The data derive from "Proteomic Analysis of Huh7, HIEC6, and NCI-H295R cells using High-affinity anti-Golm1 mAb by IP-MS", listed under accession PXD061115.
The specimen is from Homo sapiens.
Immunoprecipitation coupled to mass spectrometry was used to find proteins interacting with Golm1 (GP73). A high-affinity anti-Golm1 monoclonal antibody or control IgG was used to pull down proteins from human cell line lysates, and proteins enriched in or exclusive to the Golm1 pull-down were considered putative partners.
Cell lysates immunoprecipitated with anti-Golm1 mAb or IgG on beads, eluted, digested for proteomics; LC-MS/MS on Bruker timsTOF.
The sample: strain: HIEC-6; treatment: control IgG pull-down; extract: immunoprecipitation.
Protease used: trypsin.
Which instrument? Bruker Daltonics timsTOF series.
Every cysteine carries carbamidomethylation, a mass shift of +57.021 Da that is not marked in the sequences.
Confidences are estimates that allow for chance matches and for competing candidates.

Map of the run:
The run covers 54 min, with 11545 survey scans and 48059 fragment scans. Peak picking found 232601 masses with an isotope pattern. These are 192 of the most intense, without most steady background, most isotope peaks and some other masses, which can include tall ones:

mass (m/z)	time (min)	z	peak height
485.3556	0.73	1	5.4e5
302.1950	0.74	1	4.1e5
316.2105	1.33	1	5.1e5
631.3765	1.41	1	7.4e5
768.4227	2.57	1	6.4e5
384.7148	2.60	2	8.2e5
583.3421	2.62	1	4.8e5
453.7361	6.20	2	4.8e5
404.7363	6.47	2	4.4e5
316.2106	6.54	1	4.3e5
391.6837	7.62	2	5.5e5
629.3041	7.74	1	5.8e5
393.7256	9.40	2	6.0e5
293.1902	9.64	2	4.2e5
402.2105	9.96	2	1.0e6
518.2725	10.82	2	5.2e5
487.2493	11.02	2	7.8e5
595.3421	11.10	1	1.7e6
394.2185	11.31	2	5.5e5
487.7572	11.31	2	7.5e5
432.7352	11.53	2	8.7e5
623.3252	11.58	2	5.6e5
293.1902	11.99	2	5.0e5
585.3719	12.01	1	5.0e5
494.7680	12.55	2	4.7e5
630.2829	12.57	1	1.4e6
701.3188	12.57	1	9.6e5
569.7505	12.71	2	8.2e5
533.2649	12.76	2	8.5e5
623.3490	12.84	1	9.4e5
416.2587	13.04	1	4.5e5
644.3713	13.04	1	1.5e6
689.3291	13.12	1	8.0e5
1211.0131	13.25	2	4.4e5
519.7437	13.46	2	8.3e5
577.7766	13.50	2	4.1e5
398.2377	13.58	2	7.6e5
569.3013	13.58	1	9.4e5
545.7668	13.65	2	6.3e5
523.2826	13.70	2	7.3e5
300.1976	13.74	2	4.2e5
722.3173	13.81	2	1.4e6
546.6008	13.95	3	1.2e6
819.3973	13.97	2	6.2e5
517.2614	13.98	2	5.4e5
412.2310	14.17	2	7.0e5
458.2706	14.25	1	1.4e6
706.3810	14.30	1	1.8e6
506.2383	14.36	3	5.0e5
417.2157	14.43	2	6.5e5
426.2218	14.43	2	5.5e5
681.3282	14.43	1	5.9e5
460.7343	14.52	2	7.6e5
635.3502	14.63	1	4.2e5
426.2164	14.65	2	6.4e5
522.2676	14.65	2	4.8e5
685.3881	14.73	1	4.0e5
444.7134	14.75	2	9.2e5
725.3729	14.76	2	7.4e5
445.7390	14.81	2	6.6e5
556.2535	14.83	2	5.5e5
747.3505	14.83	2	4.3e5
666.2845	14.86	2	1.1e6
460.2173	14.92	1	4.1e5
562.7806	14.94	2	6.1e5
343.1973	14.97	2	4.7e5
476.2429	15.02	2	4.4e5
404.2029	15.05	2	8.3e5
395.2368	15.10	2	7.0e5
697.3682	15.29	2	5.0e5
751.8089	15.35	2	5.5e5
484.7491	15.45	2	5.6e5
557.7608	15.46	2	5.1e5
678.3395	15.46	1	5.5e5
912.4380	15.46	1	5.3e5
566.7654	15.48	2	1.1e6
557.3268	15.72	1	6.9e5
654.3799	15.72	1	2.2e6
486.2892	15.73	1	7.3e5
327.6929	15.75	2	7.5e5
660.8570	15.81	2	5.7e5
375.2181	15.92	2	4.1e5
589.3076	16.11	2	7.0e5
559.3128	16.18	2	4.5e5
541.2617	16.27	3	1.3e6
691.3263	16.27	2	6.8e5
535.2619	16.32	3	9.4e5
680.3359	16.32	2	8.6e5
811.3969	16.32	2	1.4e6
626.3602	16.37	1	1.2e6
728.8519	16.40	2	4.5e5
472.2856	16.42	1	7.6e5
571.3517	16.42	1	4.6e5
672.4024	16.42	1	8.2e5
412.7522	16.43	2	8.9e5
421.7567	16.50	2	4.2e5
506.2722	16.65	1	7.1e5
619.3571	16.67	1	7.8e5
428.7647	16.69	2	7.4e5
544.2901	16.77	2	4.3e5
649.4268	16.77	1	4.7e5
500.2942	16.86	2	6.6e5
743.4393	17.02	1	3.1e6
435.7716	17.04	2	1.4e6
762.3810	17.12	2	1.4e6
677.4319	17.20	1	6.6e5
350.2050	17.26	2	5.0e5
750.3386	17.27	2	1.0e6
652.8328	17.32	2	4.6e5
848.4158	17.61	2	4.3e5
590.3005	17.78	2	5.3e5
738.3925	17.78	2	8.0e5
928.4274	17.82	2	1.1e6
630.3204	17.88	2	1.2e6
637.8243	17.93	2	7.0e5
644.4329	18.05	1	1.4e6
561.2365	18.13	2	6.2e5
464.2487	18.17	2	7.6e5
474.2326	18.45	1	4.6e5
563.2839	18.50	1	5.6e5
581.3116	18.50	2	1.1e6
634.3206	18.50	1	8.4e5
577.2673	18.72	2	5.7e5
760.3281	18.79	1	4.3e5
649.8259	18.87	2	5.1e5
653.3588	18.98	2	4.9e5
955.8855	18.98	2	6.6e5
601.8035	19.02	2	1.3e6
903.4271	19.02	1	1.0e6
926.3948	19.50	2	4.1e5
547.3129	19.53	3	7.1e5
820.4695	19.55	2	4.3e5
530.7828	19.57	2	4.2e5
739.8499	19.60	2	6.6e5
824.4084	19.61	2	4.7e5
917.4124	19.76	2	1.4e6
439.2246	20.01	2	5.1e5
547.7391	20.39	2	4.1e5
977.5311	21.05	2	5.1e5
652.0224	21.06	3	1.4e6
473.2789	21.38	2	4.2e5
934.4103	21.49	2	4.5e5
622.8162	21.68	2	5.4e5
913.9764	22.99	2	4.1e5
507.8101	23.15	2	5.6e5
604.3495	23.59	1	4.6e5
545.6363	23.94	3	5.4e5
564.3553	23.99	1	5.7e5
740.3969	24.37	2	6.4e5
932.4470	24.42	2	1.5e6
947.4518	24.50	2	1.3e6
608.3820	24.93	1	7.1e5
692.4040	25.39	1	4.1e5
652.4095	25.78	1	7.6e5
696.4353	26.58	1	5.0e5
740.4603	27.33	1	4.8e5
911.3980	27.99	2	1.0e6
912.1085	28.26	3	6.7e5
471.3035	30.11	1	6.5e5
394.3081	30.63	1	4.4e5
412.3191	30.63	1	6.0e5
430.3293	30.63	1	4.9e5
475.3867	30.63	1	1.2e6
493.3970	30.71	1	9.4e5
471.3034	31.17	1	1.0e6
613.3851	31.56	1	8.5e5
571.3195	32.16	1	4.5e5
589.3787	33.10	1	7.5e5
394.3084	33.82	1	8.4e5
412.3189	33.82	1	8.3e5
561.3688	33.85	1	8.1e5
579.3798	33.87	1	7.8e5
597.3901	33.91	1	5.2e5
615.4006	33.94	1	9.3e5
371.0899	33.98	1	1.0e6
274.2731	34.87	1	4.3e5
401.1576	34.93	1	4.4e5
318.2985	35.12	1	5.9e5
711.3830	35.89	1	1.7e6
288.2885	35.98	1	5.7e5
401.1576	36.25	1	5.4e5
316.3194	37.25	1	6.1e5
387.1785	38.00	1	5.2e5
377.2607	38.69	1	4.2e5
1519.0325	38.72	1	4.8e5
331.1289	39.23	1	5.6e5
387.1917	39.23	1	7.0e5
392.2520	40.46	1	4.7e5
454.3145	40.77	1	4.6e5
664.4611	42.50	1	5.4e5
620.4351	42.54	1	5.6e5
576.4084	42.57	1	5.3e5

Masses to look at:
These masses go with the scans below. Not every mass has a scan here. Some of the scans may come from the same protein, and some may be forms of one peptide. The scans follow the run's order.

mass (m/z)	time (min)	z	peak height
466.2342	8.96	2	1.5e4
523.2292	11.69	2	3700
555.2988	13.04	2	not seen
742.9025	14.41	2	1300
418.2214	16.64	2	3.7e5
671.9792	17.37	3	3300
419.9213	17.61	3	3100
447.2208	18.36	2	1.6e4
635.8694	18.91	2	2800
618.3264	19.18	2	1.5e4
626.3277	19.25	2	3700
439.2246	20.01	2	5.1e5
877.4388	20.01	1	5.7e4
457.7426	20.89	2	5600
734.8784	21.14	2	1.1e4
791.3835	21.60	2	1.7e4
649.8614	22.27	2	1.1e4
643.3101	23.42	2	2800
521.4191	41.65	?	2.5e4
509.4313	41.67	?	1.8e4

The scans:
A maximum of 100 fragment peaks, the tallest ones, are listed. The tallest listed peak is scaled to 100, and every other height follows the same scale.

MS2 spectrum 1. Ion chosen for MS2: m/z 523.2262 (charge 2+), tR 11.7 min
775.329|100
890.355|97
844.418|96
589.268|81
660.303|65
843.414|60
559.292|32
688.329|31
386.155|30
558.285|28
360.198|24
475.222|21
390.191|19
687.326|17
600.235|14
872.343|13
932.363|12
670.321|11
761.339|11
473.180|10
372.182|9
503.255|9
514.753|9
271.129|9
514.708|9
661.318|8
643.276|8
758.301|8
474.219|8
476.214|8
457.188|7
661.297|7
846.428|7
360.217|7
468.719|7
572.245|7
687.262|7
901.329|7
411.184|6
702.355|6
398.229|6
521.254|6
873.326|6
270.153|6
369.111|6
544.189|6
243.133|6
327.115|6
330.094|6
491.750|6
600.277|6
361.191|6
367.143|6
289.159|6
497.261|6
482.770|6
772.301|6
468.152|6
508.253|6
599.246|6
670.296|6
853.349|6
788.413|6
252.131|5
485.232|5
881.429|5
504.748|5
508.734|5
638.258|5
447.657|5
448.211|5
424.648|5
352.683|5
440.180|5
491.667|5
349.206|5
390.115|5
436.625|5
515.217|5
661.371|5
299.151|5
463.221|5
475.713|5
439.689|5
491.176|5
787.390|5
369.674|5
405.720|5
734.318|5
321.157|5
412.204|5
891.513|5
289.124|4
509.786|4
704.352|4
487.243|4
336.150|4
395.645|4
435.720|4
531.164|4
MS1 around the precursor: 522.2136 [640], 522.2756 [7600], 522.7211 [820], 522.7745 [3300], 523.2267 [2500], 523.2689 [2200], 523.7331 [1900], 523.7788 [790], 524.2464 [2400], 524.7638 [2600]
Candidates, best first: {"(ac)-LDDANDAGGR": "90%"}
From: DNA topoisomerase 2-alpha (TOP2A, P11388)
Annotated peaks: a2 = 243.13, b2 = 271.13, y3 = 289.16, y4 = 360.20, b3 = 386.16, b4 = 457.19, y5 = 475.22, p-NH3^2 = 514.71, y6-NH3 = 572.25, y6 = 589.27, y7-NH3 = 643.28, y7 = 660.30, y8-NH3 = 758.30, y8 = 775.33, y9-H2O = 872.34, y9-NH3 = 873.33, y9 = 890.36

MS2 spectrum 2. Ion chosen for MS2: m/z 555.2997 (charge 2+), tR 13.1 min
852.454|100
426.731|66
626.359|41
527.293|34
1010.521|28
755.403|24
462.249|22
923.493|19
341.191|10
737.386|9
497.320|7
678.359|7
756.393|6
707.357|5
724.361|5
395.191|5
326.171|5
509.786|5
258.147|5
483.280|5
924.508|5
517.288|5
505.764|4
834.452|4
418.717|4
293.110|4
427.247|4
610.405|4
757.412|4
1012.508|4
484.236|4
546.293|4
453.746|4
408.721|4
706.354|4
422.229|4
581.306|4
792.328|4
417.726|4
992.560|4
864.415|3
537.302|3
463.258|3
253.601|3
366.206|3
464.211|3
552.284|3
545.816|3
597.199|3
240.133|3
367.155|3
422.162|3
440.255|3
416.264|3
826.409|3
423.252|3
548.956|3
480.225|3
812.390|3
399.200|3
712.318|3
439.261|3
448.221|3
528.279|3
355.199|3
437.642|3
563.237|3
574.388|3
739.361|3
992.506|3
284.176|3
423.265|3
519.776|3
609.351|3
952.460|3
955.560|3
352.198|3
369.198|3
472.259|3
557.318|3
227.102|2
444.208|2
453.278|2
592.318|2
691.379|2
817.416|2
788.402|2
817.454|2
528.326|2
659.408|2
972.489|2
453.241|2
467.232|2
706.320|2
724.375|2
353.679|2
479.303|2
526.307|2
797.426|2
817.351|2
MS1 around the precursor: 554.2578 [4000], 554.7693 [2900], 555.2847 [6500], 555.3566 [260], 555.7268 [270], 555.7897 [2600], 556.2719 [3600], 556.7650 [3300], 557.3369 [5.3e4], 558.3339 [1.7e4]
Candidates, best first: {"VSAPEVSVGHK": "99%"}
From: Neuroblast differentiation-associated protein AHNAK (AHNAK, Q09666)
Annotated peaks: internal PE = 227.10, b3-H2O = 240.13, b3 = 258.15, internal PEV = 326.17, y3 = 341.19, b4 = 355.20, y7-H2O^2 = 369.20, y8-H2O^2 = 417.73, y8^2 = 426.73, y4 = 440.26, y9-H2O^2 = 453.24, y9^2 = 462.25, b5 = 484.24, y10^2 = 505.76, y5 = 527.29, p-H2O^2 = 546.29, y6 = 626.36, y7-H2O = 737.39, y7 = 755.40, y8-H2O = 834.45, y8 = 852.45, y9 = 923.49, y10-H2O = 992.51, y10 = 1010.52

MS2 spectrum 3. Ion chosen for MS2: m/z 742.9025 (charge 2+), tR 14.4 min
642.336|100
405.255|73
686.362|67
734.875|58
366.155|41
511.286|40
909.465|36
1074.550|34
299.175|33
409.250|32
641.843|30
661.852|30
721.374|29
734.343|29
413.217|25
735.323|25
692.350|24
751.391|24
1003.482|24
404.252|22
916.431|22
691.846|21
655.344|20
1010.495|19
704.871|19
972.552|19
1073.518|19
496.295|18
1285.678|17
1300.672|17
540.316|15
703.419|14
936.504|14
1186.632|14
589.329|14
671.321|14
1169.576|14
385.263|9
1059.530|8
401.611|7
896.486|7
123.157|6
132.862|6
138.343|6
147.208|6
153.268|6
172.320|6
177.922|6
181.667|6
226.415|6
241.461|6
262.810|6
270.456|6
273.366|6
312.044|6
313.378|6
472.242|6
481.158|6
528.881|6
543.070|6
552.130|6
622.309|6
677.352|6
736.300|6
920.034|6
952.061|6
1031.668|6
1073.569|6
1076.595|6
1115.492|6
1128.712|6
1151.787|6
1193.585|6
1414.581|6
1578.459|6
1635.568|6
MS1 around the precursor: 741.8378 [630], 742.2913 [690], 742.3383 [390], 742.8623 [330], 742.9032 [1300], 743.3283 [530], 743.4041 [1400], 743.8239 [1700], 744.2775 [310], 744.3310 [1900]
Candidates, best first: {"IANLQENLANKEK": "98%"}
From: Centrosomal protein of 135 kDa (CEP135, Q66GS9)
Annotated peaks: b3 = 299.18, y3 = 404.25, internal NLAN = 413.22, b5 = 540.32, y5 = 589.33, y11-H2O^2 = 641.84, y11-NH3^2 = 642.34, y12-H2O^2 = 677.35, y12^2 = 686.36, b8 = 896.49, y9 = 1073.57, y10 = 1186.63, y11 = 1300.67

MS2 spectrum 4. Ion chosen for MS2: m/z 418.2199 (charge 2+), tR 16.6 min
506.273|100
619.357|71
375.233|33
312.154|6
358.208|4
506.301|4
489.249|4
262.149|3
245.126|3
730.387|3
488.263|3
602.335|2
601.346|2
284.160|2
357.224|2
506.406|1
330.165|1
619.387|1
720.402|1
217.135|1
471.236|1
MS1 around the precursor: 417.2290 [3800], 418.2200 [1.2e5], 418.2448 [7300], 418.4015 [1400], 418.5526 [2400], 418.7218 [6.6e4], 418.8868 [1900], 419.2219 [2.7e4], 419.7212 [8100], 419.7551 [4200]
Candidates, best first: {"DTLMISR": "99%"}
Annotated peaks: y2-NH3 = 245.13, y2 = 262.15, b3-H2O = 312.15, b3 = 330.17, y3-H2O = 357.22, y3-NH3 = 358.21, y3 = 375.23, y4-H2O = 488.26, y4-NH3 = 489.25, y4 = 506.27, y5-H2O = 601.35, y5-NH3 = 602.34, y5 = 619.36, y6 = 720.40

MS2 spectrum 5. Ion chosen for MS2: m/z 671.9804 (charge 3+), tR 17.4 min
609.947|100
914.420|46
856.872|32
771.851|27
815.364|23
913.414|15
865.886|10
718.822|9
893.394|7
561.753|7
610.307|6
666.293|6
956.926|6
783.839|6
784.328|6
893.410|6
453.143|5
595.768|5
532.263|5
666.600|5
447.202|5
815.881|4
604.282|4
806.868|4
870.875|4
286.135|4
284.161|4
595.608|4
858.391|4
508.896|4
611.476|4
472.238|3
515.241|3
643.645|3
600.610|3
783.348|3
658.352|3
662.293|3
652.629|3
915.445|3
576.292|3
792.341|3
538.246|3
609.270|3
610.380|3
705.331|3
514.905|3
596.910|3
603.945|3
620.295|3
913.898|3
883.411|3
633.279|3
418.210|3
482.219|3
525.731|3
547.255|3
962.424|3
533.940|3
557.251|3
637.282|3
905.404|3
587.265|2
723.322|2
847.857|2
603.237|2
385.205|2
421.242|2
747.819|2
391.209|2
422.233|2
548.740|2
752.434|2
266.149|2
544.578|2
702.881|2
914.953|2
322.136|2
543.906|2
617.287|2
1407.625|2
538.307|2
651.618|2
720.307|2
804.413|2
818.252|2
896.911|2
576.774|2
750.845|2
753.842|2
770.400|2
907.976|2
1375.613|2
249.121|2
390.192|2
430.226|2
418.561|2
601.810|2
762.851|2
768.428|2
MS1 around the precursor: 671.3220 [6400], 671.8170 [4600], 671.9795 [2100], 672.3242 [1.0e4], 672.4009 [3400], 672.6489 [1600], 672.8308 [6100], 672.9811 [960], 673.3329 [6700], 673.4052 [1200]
Candidates, best first: {"SVPTSPATTICSSDKFCR": "90%"}
Annotated peaks: b3-H2O = 266.15, b3 = 284.16, b4 = 385.21, b5 = 472.24, y3 = 482.22, y16^3 = 609.95, y4 = 610.31, y10^2 = 637.28, p-NH3^3 = 666.29, y12^2 = 723.32, y13-H2O^2 = 762.85, y13^2 = 771.85, y14^2 = 815.36, y15-H2O^2 = 856.87, y15^2 = 865.89, y16-H2O^2 = 905.40, y16^2 = 914.42

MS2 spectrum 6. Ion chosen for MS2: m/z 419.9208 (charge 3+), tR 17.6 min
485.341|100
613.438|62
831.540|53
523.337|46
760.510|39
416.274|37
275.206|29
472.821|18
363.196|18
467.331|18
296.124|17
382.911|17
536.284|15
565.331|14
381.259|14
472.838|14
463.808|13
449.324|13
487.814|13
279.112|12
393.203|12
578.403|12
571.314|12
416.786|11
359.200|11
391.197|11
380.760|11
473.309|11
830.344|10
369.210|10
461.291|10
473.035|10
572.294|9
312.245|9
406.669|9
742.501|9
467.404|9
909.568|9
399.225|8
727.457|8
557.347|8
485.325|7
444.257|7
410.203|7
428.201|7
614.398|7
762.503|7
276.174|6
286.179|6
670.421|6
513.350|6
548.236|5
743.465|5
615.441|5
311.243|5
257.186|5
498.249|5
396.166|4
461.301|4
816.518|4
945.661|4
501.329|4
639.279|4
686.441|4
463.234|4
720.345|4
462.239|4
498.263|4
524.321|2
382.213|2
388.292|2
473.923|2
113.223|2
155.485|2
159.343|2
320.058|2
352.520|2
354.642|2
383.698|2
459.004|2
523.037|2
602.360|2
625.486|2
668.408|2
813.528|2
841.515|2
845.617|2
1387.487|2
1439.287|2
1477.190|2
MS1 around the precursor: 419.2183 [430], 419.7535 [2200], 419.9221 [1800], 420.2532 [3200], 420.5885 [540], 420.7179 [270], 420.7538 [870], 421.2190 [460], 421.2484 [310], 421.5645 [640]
Candidates, best first: {"(pyro)-QTTLAFKPIKK": "99%"}
From: DNA topoisomerase 2-alpha (TOP2A, P11388)
Annotated peaks: y2 = 275.21, b3-H2O = 296.12, y6^2 = 380.76, y10^3 = 382.91, y3 = 388.29, y7^2 = 416.27, internal AFKP = 444.26, y4-H2O = 467.33, y8^2 = 472.82, y4 = 485.34, b5 = 498.26, y9^2 = 523.34, y5 = 613.44, y6 = 760.51, y7 = 831.54

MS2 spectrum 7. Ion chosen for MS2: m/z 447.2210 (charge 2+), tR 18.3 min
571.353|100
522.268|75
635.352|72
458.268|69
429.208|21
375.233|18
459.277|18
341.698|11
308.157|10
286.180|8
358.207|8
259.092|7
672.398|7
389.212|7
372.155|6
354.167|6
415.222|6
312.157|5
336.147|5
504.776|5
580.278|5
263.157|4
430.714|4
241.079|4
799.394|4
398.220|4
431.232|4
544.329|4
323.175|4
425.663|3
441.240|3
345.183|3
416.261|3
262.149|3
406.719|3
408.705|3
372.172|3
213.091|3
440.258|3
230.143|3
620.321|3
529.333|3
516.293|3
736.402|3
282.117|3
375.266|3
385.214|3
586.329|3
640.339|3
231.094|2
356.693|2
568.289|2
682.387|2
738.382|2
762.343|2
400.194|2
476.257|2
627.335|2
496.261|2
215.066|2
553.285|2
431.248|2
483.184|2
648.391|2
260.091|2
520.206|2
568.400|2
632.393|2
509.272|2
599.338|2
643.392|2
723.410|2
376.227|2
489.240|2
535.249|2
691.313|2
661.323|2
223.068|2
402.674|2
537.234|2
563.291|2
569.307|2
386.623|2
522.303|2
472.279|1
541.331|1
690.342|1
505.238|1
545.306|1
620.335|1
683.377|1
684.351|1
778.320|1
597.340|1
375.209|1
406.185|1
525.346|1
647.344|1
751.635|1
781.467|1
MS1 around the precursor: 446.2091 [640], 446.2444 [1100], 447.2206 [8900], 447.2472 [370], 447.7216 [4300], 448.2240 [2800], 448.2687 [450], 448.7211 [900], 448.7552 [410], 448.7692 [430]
Candidates, best first: {"(ac)-DTLM(ox)ISR": "80%", "other": "20%"}
Annotated peaks: a2 = 231.09, b2-H2O = 241.08, b2 = 259.09, y2 = 262.15, b3-H2O = 354.17, y3-NH3 = 358.21, b3 = 372.17, y3 = 375.23, p-CH4SO^2 = 415.22, y4-CH4SO = 458.27, y4-NH3 = 505.24, y4 = 522.27, y5-CH4SO = 571.35, y5 = 635.35, y6-CH4SO = 672.40, y6 = 736.40

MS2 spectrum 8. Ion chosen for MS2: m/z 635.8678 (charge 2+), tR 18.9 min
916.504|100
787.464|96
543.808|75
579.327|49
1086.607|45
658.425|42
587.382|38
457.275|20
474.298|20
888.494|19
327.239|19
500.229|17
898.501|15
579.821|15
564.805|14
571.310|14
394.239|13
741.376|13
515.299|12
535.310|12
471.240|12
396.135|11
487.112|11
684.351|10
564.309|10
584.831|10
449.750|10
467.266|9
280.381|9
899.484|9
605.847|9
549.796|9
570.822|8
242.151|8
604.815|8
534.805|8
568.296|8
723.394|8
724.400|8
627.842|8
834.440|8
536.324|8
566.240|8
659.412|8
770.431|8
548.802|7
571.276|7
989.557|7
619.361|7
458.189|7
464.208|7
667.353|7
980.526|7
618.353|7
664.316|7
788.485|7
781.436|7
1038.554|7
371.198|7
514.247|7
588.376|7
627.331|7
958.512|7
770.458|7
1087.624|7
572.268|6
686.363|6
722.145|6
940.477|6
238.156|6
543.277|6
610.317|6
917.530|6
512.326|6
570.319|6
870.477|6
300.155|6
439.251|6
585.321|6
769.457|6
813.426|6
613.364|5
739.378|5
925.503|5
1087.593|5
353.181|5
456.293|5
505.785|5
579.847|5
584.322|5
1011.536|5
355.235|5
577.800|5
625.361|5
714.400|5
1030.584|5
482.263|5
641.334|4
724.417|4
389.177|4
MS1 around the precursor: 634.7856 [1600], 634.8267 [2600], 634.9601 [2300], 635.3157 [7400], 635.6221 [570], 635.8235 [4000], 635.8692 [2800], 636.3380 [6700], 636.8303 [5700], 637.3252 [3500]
Candidates, best first: {"LAGLEEALQKAK": "99%"}
Annotated peaks: b3 = 242.15, internal GLE = 300.16, a4 = 327.24, b4 = 355.24, y7^2 = 394.24, y8-H2O^2 = 449.75, y4-H2O = 456.29, y4-NH3 = 457.28, y4 = 474.30, y9^2 = 515.30, y10-H2O^2 = 534.81, y10^2 = 543.81, y11-H2O^2 = 570.32, y11-NH3^2 = 570.82, y11^2 = 579.33, y5 = 587.38, y6 = 658.43, b7 = 684.35, y7-H2O = 769.46, y7-NH3 = 770.43, y7 = 787.46, y8-H2O = 898.50, y8-NH3 = 899.48, y8 = 916.50, b9 = 925.50, y10 = 1086.61

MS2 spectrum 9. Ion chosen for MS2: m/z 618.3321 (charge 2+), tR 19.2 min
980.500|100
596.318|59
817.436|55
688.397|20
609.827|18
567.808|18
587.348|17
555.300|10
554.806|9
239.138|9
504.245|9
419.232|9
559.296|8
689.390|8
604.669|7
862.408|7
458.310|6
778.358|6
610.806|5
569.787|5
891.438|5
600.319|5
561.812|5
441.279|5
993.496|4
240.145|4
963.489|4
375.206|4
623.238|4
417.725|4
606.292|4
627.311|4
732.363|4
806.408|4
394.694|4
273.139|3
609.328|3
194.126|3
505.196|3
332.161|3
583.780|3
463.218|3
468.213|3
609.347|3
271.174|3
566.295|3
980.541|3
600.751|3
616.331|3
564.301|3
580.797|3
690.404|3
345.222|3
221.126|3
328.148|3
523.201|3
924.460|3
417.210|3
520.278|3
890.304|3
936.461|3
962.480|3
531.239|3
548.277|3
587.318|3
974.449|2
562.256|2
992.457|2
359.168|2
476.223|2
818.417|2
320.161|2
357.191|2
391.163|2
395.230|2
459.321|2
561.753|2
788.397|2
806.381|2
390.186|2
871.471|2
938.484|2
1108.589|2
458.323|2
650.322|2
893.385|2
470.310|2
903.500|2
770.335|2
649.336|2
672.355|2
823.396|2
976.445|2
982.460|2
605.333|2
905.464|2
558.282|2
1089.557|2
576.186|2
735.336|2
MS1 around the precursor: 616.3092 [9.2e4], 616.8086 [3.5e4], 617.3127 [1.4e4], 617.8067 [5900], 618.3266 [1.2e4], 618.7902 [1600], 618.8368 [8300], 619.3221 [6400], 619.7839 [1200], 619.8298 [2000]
Candidates, best first: {"(+26)-TKYETELGLR": "85%", "other": "15%"}
Annotated peaks: b2-NH3 = 239.14, y2-NH3 = 271.17, y3 = 345.22, b3 = 419.23, y4-NH3 = 441.28, y4 = 458.31, a4 = 520.28, internal YETE = 523.20, b4-NH3 = 531.24, b4 = 548.28, y9^2 = 554.81, y5 = 587.35, p-H2O^2 = 609.33, p-NH3^2 = 609.83, y6 = 688.40, b6 = 778.36, y7 = 817.44, b7 = 891.44, y8-H2O = 962.48, y8-NH3 = 963.49, y8 = 980.50, y9 = 1108.59

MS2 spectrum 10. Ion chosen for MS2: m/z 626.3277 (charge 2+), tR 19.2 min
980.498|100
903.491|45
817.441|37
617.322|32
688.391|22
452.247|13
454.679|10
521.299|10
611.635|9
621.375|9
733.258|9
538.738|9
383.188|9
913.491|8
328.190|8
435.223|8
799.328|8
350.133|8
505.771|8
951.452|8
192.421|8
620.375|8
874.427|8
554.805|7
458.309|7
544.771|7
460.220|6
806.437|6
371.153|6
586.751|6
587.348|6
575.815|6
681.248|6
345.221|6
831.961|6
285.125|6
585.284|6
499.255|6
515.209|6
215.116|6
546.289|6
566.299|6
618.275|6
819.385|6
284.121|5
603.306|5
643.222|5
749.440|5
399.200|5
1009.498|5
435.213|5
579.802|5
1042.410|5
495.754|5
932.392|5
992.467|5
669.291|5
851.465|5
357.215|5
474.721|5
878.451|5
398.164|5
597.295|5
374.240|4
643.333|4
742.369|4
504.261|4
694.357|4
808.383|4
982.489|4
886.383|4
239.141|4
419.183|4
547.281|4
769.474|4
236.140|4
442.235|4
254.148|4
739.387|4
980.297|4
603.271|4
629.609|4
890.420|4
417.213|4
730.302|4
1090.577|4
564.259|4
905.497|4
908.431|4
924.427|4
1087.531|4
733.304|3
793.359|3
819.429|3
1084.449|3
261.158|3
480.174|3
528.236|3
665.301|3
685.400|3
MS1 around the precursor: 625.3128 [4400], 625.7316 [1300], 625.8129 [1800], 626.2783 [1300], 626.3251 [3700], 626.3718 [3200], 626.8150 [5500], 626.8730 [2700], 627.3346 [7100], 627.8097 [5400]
Against scan 9, this peptide measures about 15.99 Da heavier. Shared peaks include scan 9's y3, y4, y5, y6, y7, y8 and y9^2. Shifted by that mass: scan 9's b3 to 435.22, b4 to 564.26.
Candidates, best first: {"(ac)-TKYETELGLR": "80%", "other": "20%"}
Annotated peaks: b2-H2O = 254.15, y3-NH3 = 328.19, y3 = 345.22, b3-H2O = 417.21, b3 = 435.22, y4 = 458.31, y9-NH3^2 = 546.29, y9^2 = 554.81, b4 = 564.26, y5 = 587.35, p-H2O^2 = 617.32, b5 = 665.30, y6 = 688.39, y7 = 817.44, b7-NH3 = 890.42, y8 = 980.50, y9-H2O = 1090.58

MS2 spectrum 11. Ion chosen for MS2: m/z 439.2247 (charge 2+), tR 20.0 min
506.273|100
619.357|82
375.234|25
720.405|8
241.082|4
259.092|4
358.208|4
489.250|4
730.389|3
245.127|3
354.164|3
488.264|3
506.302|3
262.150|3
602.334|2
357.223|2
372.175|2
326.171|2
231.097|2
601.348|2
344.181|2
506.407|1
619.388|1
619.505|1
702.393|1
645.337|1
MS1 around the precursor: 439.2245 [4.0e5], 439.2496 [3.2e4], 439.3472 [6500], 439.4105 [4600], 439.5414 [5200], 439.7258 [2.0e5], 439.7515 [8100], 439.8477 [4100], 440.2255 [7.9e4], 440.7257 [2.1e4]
Relative to scan 4, this peptide measures about 42.01 Da heavier. Shared peaks include scan 4's y2, y3, y4, y5 and y6. Moved by the same mass: scan 4's b3 to 372.18.
Candidates, best first: {"(ac)-DTLMISR": "85%", "other": "15%"}
Annotated peaks: a2 = 231.10, b2-H2O = 241.08, y2-NH3 = 245.13, b2 = 259.09, y2 = 262.15, a3 = 344.18, b3-H2O = 354.16, y3-H2O = 357.22, y3-NH3 = 358.21, b3 = 372.18, y3 = 375.23, y4-H2O = 488.26, y4-NH3 = 489.25, y4 = 506.27, y5-H2O = 601.35, y5-NH3 = 602.33, y5 = 619.36, y6-H2O = 702.39, y6 = 720.41

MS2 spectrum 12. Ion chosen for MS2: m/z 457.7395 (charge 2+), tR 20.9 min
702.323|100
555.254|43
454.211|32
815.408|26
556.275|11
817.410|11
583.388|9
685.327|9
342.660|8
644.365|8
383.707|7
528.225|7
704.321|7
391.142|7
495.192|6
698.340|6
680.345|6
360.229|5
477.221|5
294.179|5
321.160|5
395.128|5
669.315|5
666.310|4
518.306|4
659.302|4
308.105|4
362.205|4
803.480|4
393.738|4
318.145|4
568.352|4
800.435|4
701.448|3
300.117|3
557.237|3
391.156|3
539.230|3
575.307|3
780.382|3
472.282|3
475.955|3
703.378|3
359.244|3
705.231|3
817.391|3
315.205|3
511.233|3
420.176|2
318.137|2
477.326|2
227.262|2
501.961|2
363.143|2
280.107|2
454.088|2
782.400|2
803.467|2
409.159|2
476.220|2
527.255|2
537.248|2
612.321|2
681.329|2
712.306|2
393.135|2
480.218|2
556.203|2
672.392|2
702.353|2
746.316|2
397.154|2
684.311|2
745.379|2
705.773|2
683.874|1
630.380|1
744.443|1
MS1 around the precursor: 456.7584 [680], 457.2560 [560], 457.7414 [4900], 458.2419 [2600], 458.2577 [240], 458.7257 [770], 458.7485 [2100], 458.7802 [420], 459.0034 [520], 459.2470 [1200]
Candidates, best first: {"VLFTCFK": "99%"}
From: DNA topoisomerase 2-alpha (TOP2A, P11388) (or a close relative)
Annotated peaks: internal CF-CO = 280.11, y2 = 294.18, internal CF = 308.11, y5-H2O^2 = 342.66, b3 = 360.23, internal LFT = 362.21, y3 = 454.21, y4-H2O = 537.25, y4 = 555.25, y5-H2O = 684.31, y5 = 702.32, y6 = 815.41

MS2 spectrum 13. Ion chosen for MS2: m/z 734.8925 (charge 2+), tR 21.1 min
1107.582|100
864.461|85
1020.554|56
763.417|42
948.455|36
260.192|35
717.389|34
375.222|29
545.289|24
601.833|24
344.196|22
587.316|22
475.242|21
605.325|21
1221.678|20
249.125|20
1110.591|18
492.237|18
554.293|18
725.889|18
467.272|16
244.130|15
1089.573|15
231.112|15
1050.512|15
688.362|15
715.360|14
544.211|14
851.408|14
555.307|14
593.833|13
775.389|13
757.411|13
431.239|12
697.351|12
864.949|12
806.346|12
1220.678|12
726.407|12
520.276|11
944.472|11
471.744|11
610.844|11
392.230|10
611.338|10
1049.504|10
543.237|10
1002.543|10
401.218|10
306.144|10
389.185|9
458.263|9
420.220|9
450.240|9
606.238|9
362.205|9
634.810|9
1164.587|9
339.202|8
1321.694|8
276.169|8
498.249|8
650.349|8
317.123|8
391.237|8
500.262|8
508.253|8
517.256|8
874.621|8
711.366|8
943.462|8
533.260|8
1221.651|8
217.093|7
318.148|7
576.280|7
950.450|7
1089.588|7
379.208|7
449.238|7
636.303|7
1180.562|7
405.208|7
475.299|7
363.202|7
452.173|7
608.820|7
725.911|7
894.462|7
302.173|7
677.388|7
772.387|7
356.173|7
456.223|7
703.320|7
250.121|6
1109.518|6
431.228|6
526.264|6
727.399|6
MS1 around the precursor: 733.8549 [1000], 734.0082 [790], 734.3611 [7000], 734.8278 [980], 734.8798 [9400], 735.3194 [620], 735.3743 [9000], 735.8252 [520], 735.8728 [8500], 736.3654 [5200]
Candidates, best first: {"FTISK(fo)TSTTVDLK": "90%"}
Annotated peaks: b2-H2O = 231.11, internal SK(fo) = 244.13, b2 = 249.13, internal TIS = 302.17, b3-H2O = 344.20, b3 = 362.21, y3 = 375.22, b4-H2O = 431.23, b4 = 449.24, internal TISK(fo) = 458.26, b9^2 = 498.25, y10-H2O^2 = 545.29, y10^2 = 554.29, b5-H2O = 587.32, y11-H2O^2 = 601.83, b5 = 605.33, y11^2 = 610.84, b6-H2O = 688.36, p-H2O^2 = 725.89, y7 = 763.42, b7-H2O = 775.39, y8 = 864.46, b8 = 894.46, y9-H2O = 1002.54, y9 = 1020.55, y10-H2O = 1089.57, y10 = 1107.58, y11 = 1220.68

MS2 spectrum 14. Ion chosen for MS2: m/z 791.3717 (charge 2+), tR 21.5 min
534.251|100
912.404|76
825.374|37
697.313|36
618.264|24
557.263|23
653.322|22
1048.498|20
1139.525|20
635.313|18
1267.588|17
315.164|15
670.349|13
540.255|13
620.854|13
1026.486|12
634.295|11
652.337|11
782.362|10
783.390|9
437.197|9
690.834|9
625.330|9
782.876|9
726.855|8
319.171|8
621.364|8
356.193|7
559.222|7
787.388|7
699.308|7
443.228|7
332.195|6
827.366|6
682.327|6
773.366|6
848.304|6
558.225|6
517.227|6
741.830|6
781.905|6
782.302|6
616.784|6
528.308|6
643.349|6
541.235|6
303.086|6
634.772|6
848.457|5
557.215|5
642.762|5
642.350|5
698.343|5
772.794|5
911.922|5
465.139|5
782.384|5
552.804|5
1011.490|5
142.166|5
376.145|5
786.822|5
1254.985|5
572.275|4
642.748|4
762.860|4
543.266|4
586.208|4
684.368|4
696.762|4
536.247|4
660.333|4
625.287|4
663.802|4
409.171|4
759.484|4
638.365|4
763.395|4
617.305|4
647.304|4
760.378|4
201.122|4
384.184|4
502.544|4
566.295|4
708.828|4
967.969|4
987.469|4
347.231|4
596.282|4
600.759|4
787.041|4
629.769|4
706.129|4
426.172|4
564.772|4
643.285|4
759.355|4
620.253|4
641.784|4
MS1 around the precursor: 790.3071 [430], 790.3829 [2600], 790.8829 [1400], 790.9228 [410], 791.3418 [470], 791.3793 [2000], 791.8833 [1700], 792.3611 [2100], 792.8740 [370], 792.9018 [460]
Candidates, best first: {"NSLQNLSQYPMMR": "99%"}
From: Protein ITPRID2 (ITPRID2, P28290)
Annotated peaks: internal SL = 201.12, b3 = 315.16, internal LQN = 356.19, y3 = 437.20, b4 = 443.23, y4-NH3 = 517.23, y4 = 534.25, b5 = 557.26, y10-H2O^2 = 625.29, y10^2 = 634.30, a6 = 642.35, b6-H2O = 652.34, b6-NH3 = 653.32, b6 = 670.35, y11-NH3^2 = 682.33, y11^2 = 690.83, y5 = 697.31, p-H2O^2 = 782.36, y6 = 825.37, y7 = 912.40, b9 = 1048.50, y9 = 1139.53, y10 = 1267.59

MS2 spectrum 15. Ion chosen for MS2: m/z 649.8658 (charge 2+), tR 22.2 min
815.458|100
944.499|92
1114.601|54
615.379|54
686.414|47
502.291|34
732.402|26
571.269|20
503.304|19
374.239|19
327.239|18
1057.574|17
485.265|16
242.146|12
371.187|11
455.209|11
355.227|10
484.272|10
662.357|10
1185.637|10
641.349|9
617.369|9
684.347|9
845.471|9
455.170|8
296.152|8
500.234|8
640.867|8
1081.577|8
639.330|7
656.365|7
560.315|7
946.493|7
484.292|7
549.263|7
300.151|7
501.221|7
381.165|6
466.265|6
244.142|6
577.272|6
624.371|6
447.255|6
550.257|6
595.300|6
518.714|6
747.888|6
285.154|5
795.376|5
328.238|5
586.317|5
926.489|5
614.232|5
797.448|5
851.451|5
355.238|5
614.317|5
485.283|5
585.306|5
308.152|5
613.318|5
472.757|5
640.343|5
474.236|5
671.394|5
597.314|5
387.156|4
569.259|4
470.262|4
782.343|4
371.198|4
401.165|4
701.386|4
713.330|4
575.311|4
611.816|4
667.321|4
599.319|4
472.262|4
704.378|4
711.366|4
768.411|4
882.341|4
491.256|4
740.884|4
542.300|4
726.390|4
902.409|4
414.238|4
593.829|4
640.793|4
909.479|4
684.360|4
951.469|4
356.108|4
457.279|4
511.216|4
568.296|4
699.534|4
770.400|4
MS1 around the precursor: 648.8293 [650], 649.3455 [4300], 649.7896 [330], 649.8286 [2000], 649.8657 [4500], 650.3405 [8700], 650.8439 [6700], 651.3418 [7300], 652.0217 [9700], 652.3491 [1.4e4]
Against scan 8, this peptide measures about 28.00 Da heavier. Recurring here: that scan's b3, b4 and b7. Moved by the same mass: scan 8's y4 to 502.29, y5 to 615.38, y6 to 686.41, y7 to 815.46, y8 to 944.50.
Candidates, best first: {"LAGLEEALQK(fo)AK": "80%", "LAGLEEALQKAK(fo)": "10%"}
The doubt is over which residue is modified.
Annotated peaks, assuming the first: b3 = 242.15, internal QK(fo) = 285.15, internal GLE = 300.15, a4 = 327.24, b4 = 355.24, y3 = 374.24, b5-H2O = 466.27, y8^2 = 472.76, b5 = 484.27, y4-NH3 = 485.27, y4 = 502.29, b11-NH3^2 = 568.30, b6-H2O = 595.30, b6 = 613.32, y5 = 615.38, p-H2O^2 = 640.87, p-NH3^2 = 641.35, b7 = 684.36, y6 = 686.41, b8 = 797.45, y7 = 815.46, y8-H2O = 926.49, y8 = 944.50, y9 = 1057.57, b10 = 1081.58, y10 = 1114.60, y11 = 1185.64

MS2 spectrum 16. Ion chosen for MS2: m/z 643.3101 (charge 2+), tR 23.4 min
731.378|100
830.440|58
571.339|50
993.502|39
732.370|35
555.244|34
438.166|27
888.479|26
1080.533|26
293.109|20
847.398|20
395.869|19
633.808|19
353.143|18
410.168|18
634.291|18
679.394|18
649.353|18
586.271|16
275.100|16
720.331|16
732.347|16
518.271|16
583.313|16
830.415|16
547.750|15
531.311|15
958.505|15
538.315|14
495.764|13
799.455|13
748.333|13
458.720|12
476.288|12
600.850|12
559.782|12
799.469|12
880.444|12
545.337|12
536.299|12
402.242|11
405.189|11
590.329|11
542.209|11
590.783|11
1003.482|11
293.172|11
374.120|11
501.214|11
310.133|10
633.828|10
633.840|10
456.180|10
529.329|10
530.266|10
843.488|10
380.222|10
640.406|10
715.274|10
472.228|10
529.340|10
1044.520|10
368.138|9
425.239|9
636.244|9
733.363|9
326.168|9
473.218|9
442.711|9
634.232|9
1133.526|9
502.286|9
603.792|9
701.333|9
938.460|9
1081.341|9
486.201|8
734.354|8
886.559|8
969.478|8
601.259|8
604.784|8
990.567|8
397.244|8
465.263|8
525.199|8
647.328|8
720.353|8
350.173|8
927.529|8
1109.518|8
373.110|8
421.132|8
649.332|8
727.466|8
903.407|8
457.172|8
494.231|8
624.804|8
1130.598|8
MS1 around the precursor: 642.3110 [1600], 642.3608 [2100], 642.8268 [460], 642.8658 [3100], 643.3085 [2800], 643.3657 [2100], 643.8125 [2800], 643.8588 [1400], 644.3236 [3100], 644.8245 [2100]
Candidates, best first: {"(ac)-YSYVCPDLVK": "85%", "other": "15%"}
From: Actin-related protein 3 (ACTR3, P61158)
Annotated peaks: b2-H2O = 275.10, b2 = 293.11, internal PDL = 326.17, internal PDLV = 425.24, b3-H2O = 438.17, b3 = 456.18, internal CPDL = 486.20, b4 = 555.24, y5 = 571.34, b5 = 715.27, y6 = 731.38, y7 = 830.44, y8 = 993.50, y9 = 1080.53

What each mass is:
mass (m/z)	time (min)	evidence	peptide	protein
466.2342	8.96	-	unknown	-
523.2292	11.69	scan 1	(ac)-LDDANDAGGR	TOP2A
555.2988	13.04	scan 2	VSAPEVSVGHK	AHNAK
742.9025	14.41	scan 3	IANLQENLANKEK	CEP135
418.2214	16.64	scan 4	DTLMISR	-
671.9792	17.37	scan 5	SVPTSPATTICSSDKFCR	-
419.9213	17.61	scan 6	(pyro)-QTTLAFKPIKK	TOP2A
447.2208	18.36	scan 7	(ac)-DTLM(ox)ISR (uncertain)	-
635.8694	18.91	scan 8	LAGLEEALQKAK	-
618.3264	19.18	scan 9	(+26)-TKYETELGLR	-
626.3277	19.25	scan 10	(ac)-TKYETELGLR (uncertain)	-
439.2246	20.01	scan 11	(ac)-DTLMISR	-
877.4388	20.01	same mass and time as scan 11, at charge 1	(ac)-DTLMISR	-
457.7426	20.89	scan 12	VLFTCFK	TOP2A (or a close relative)
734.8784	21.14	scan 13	FTISK(fo)TSTTVDLK	-
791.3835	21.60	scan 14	NSLQNLSQYPMMR	ITPRID2
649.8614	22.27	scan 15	LAGLEEALQK(fo)AK (site uncertain)	-
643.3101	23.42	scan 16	(ac)-YSYVCPDLVK	ACTR3
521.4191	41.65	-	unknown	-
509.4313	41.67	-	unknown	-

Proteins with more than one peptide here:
- Scans 1, 6 and 12: 3 peptides of DNA topoisomerase 2-alpha (TOP2A, P11388). These scans cover residues 441-450, 729-735 and 1277-1287 of its 1531 residues. 1 of the peptides could also come from a close relative.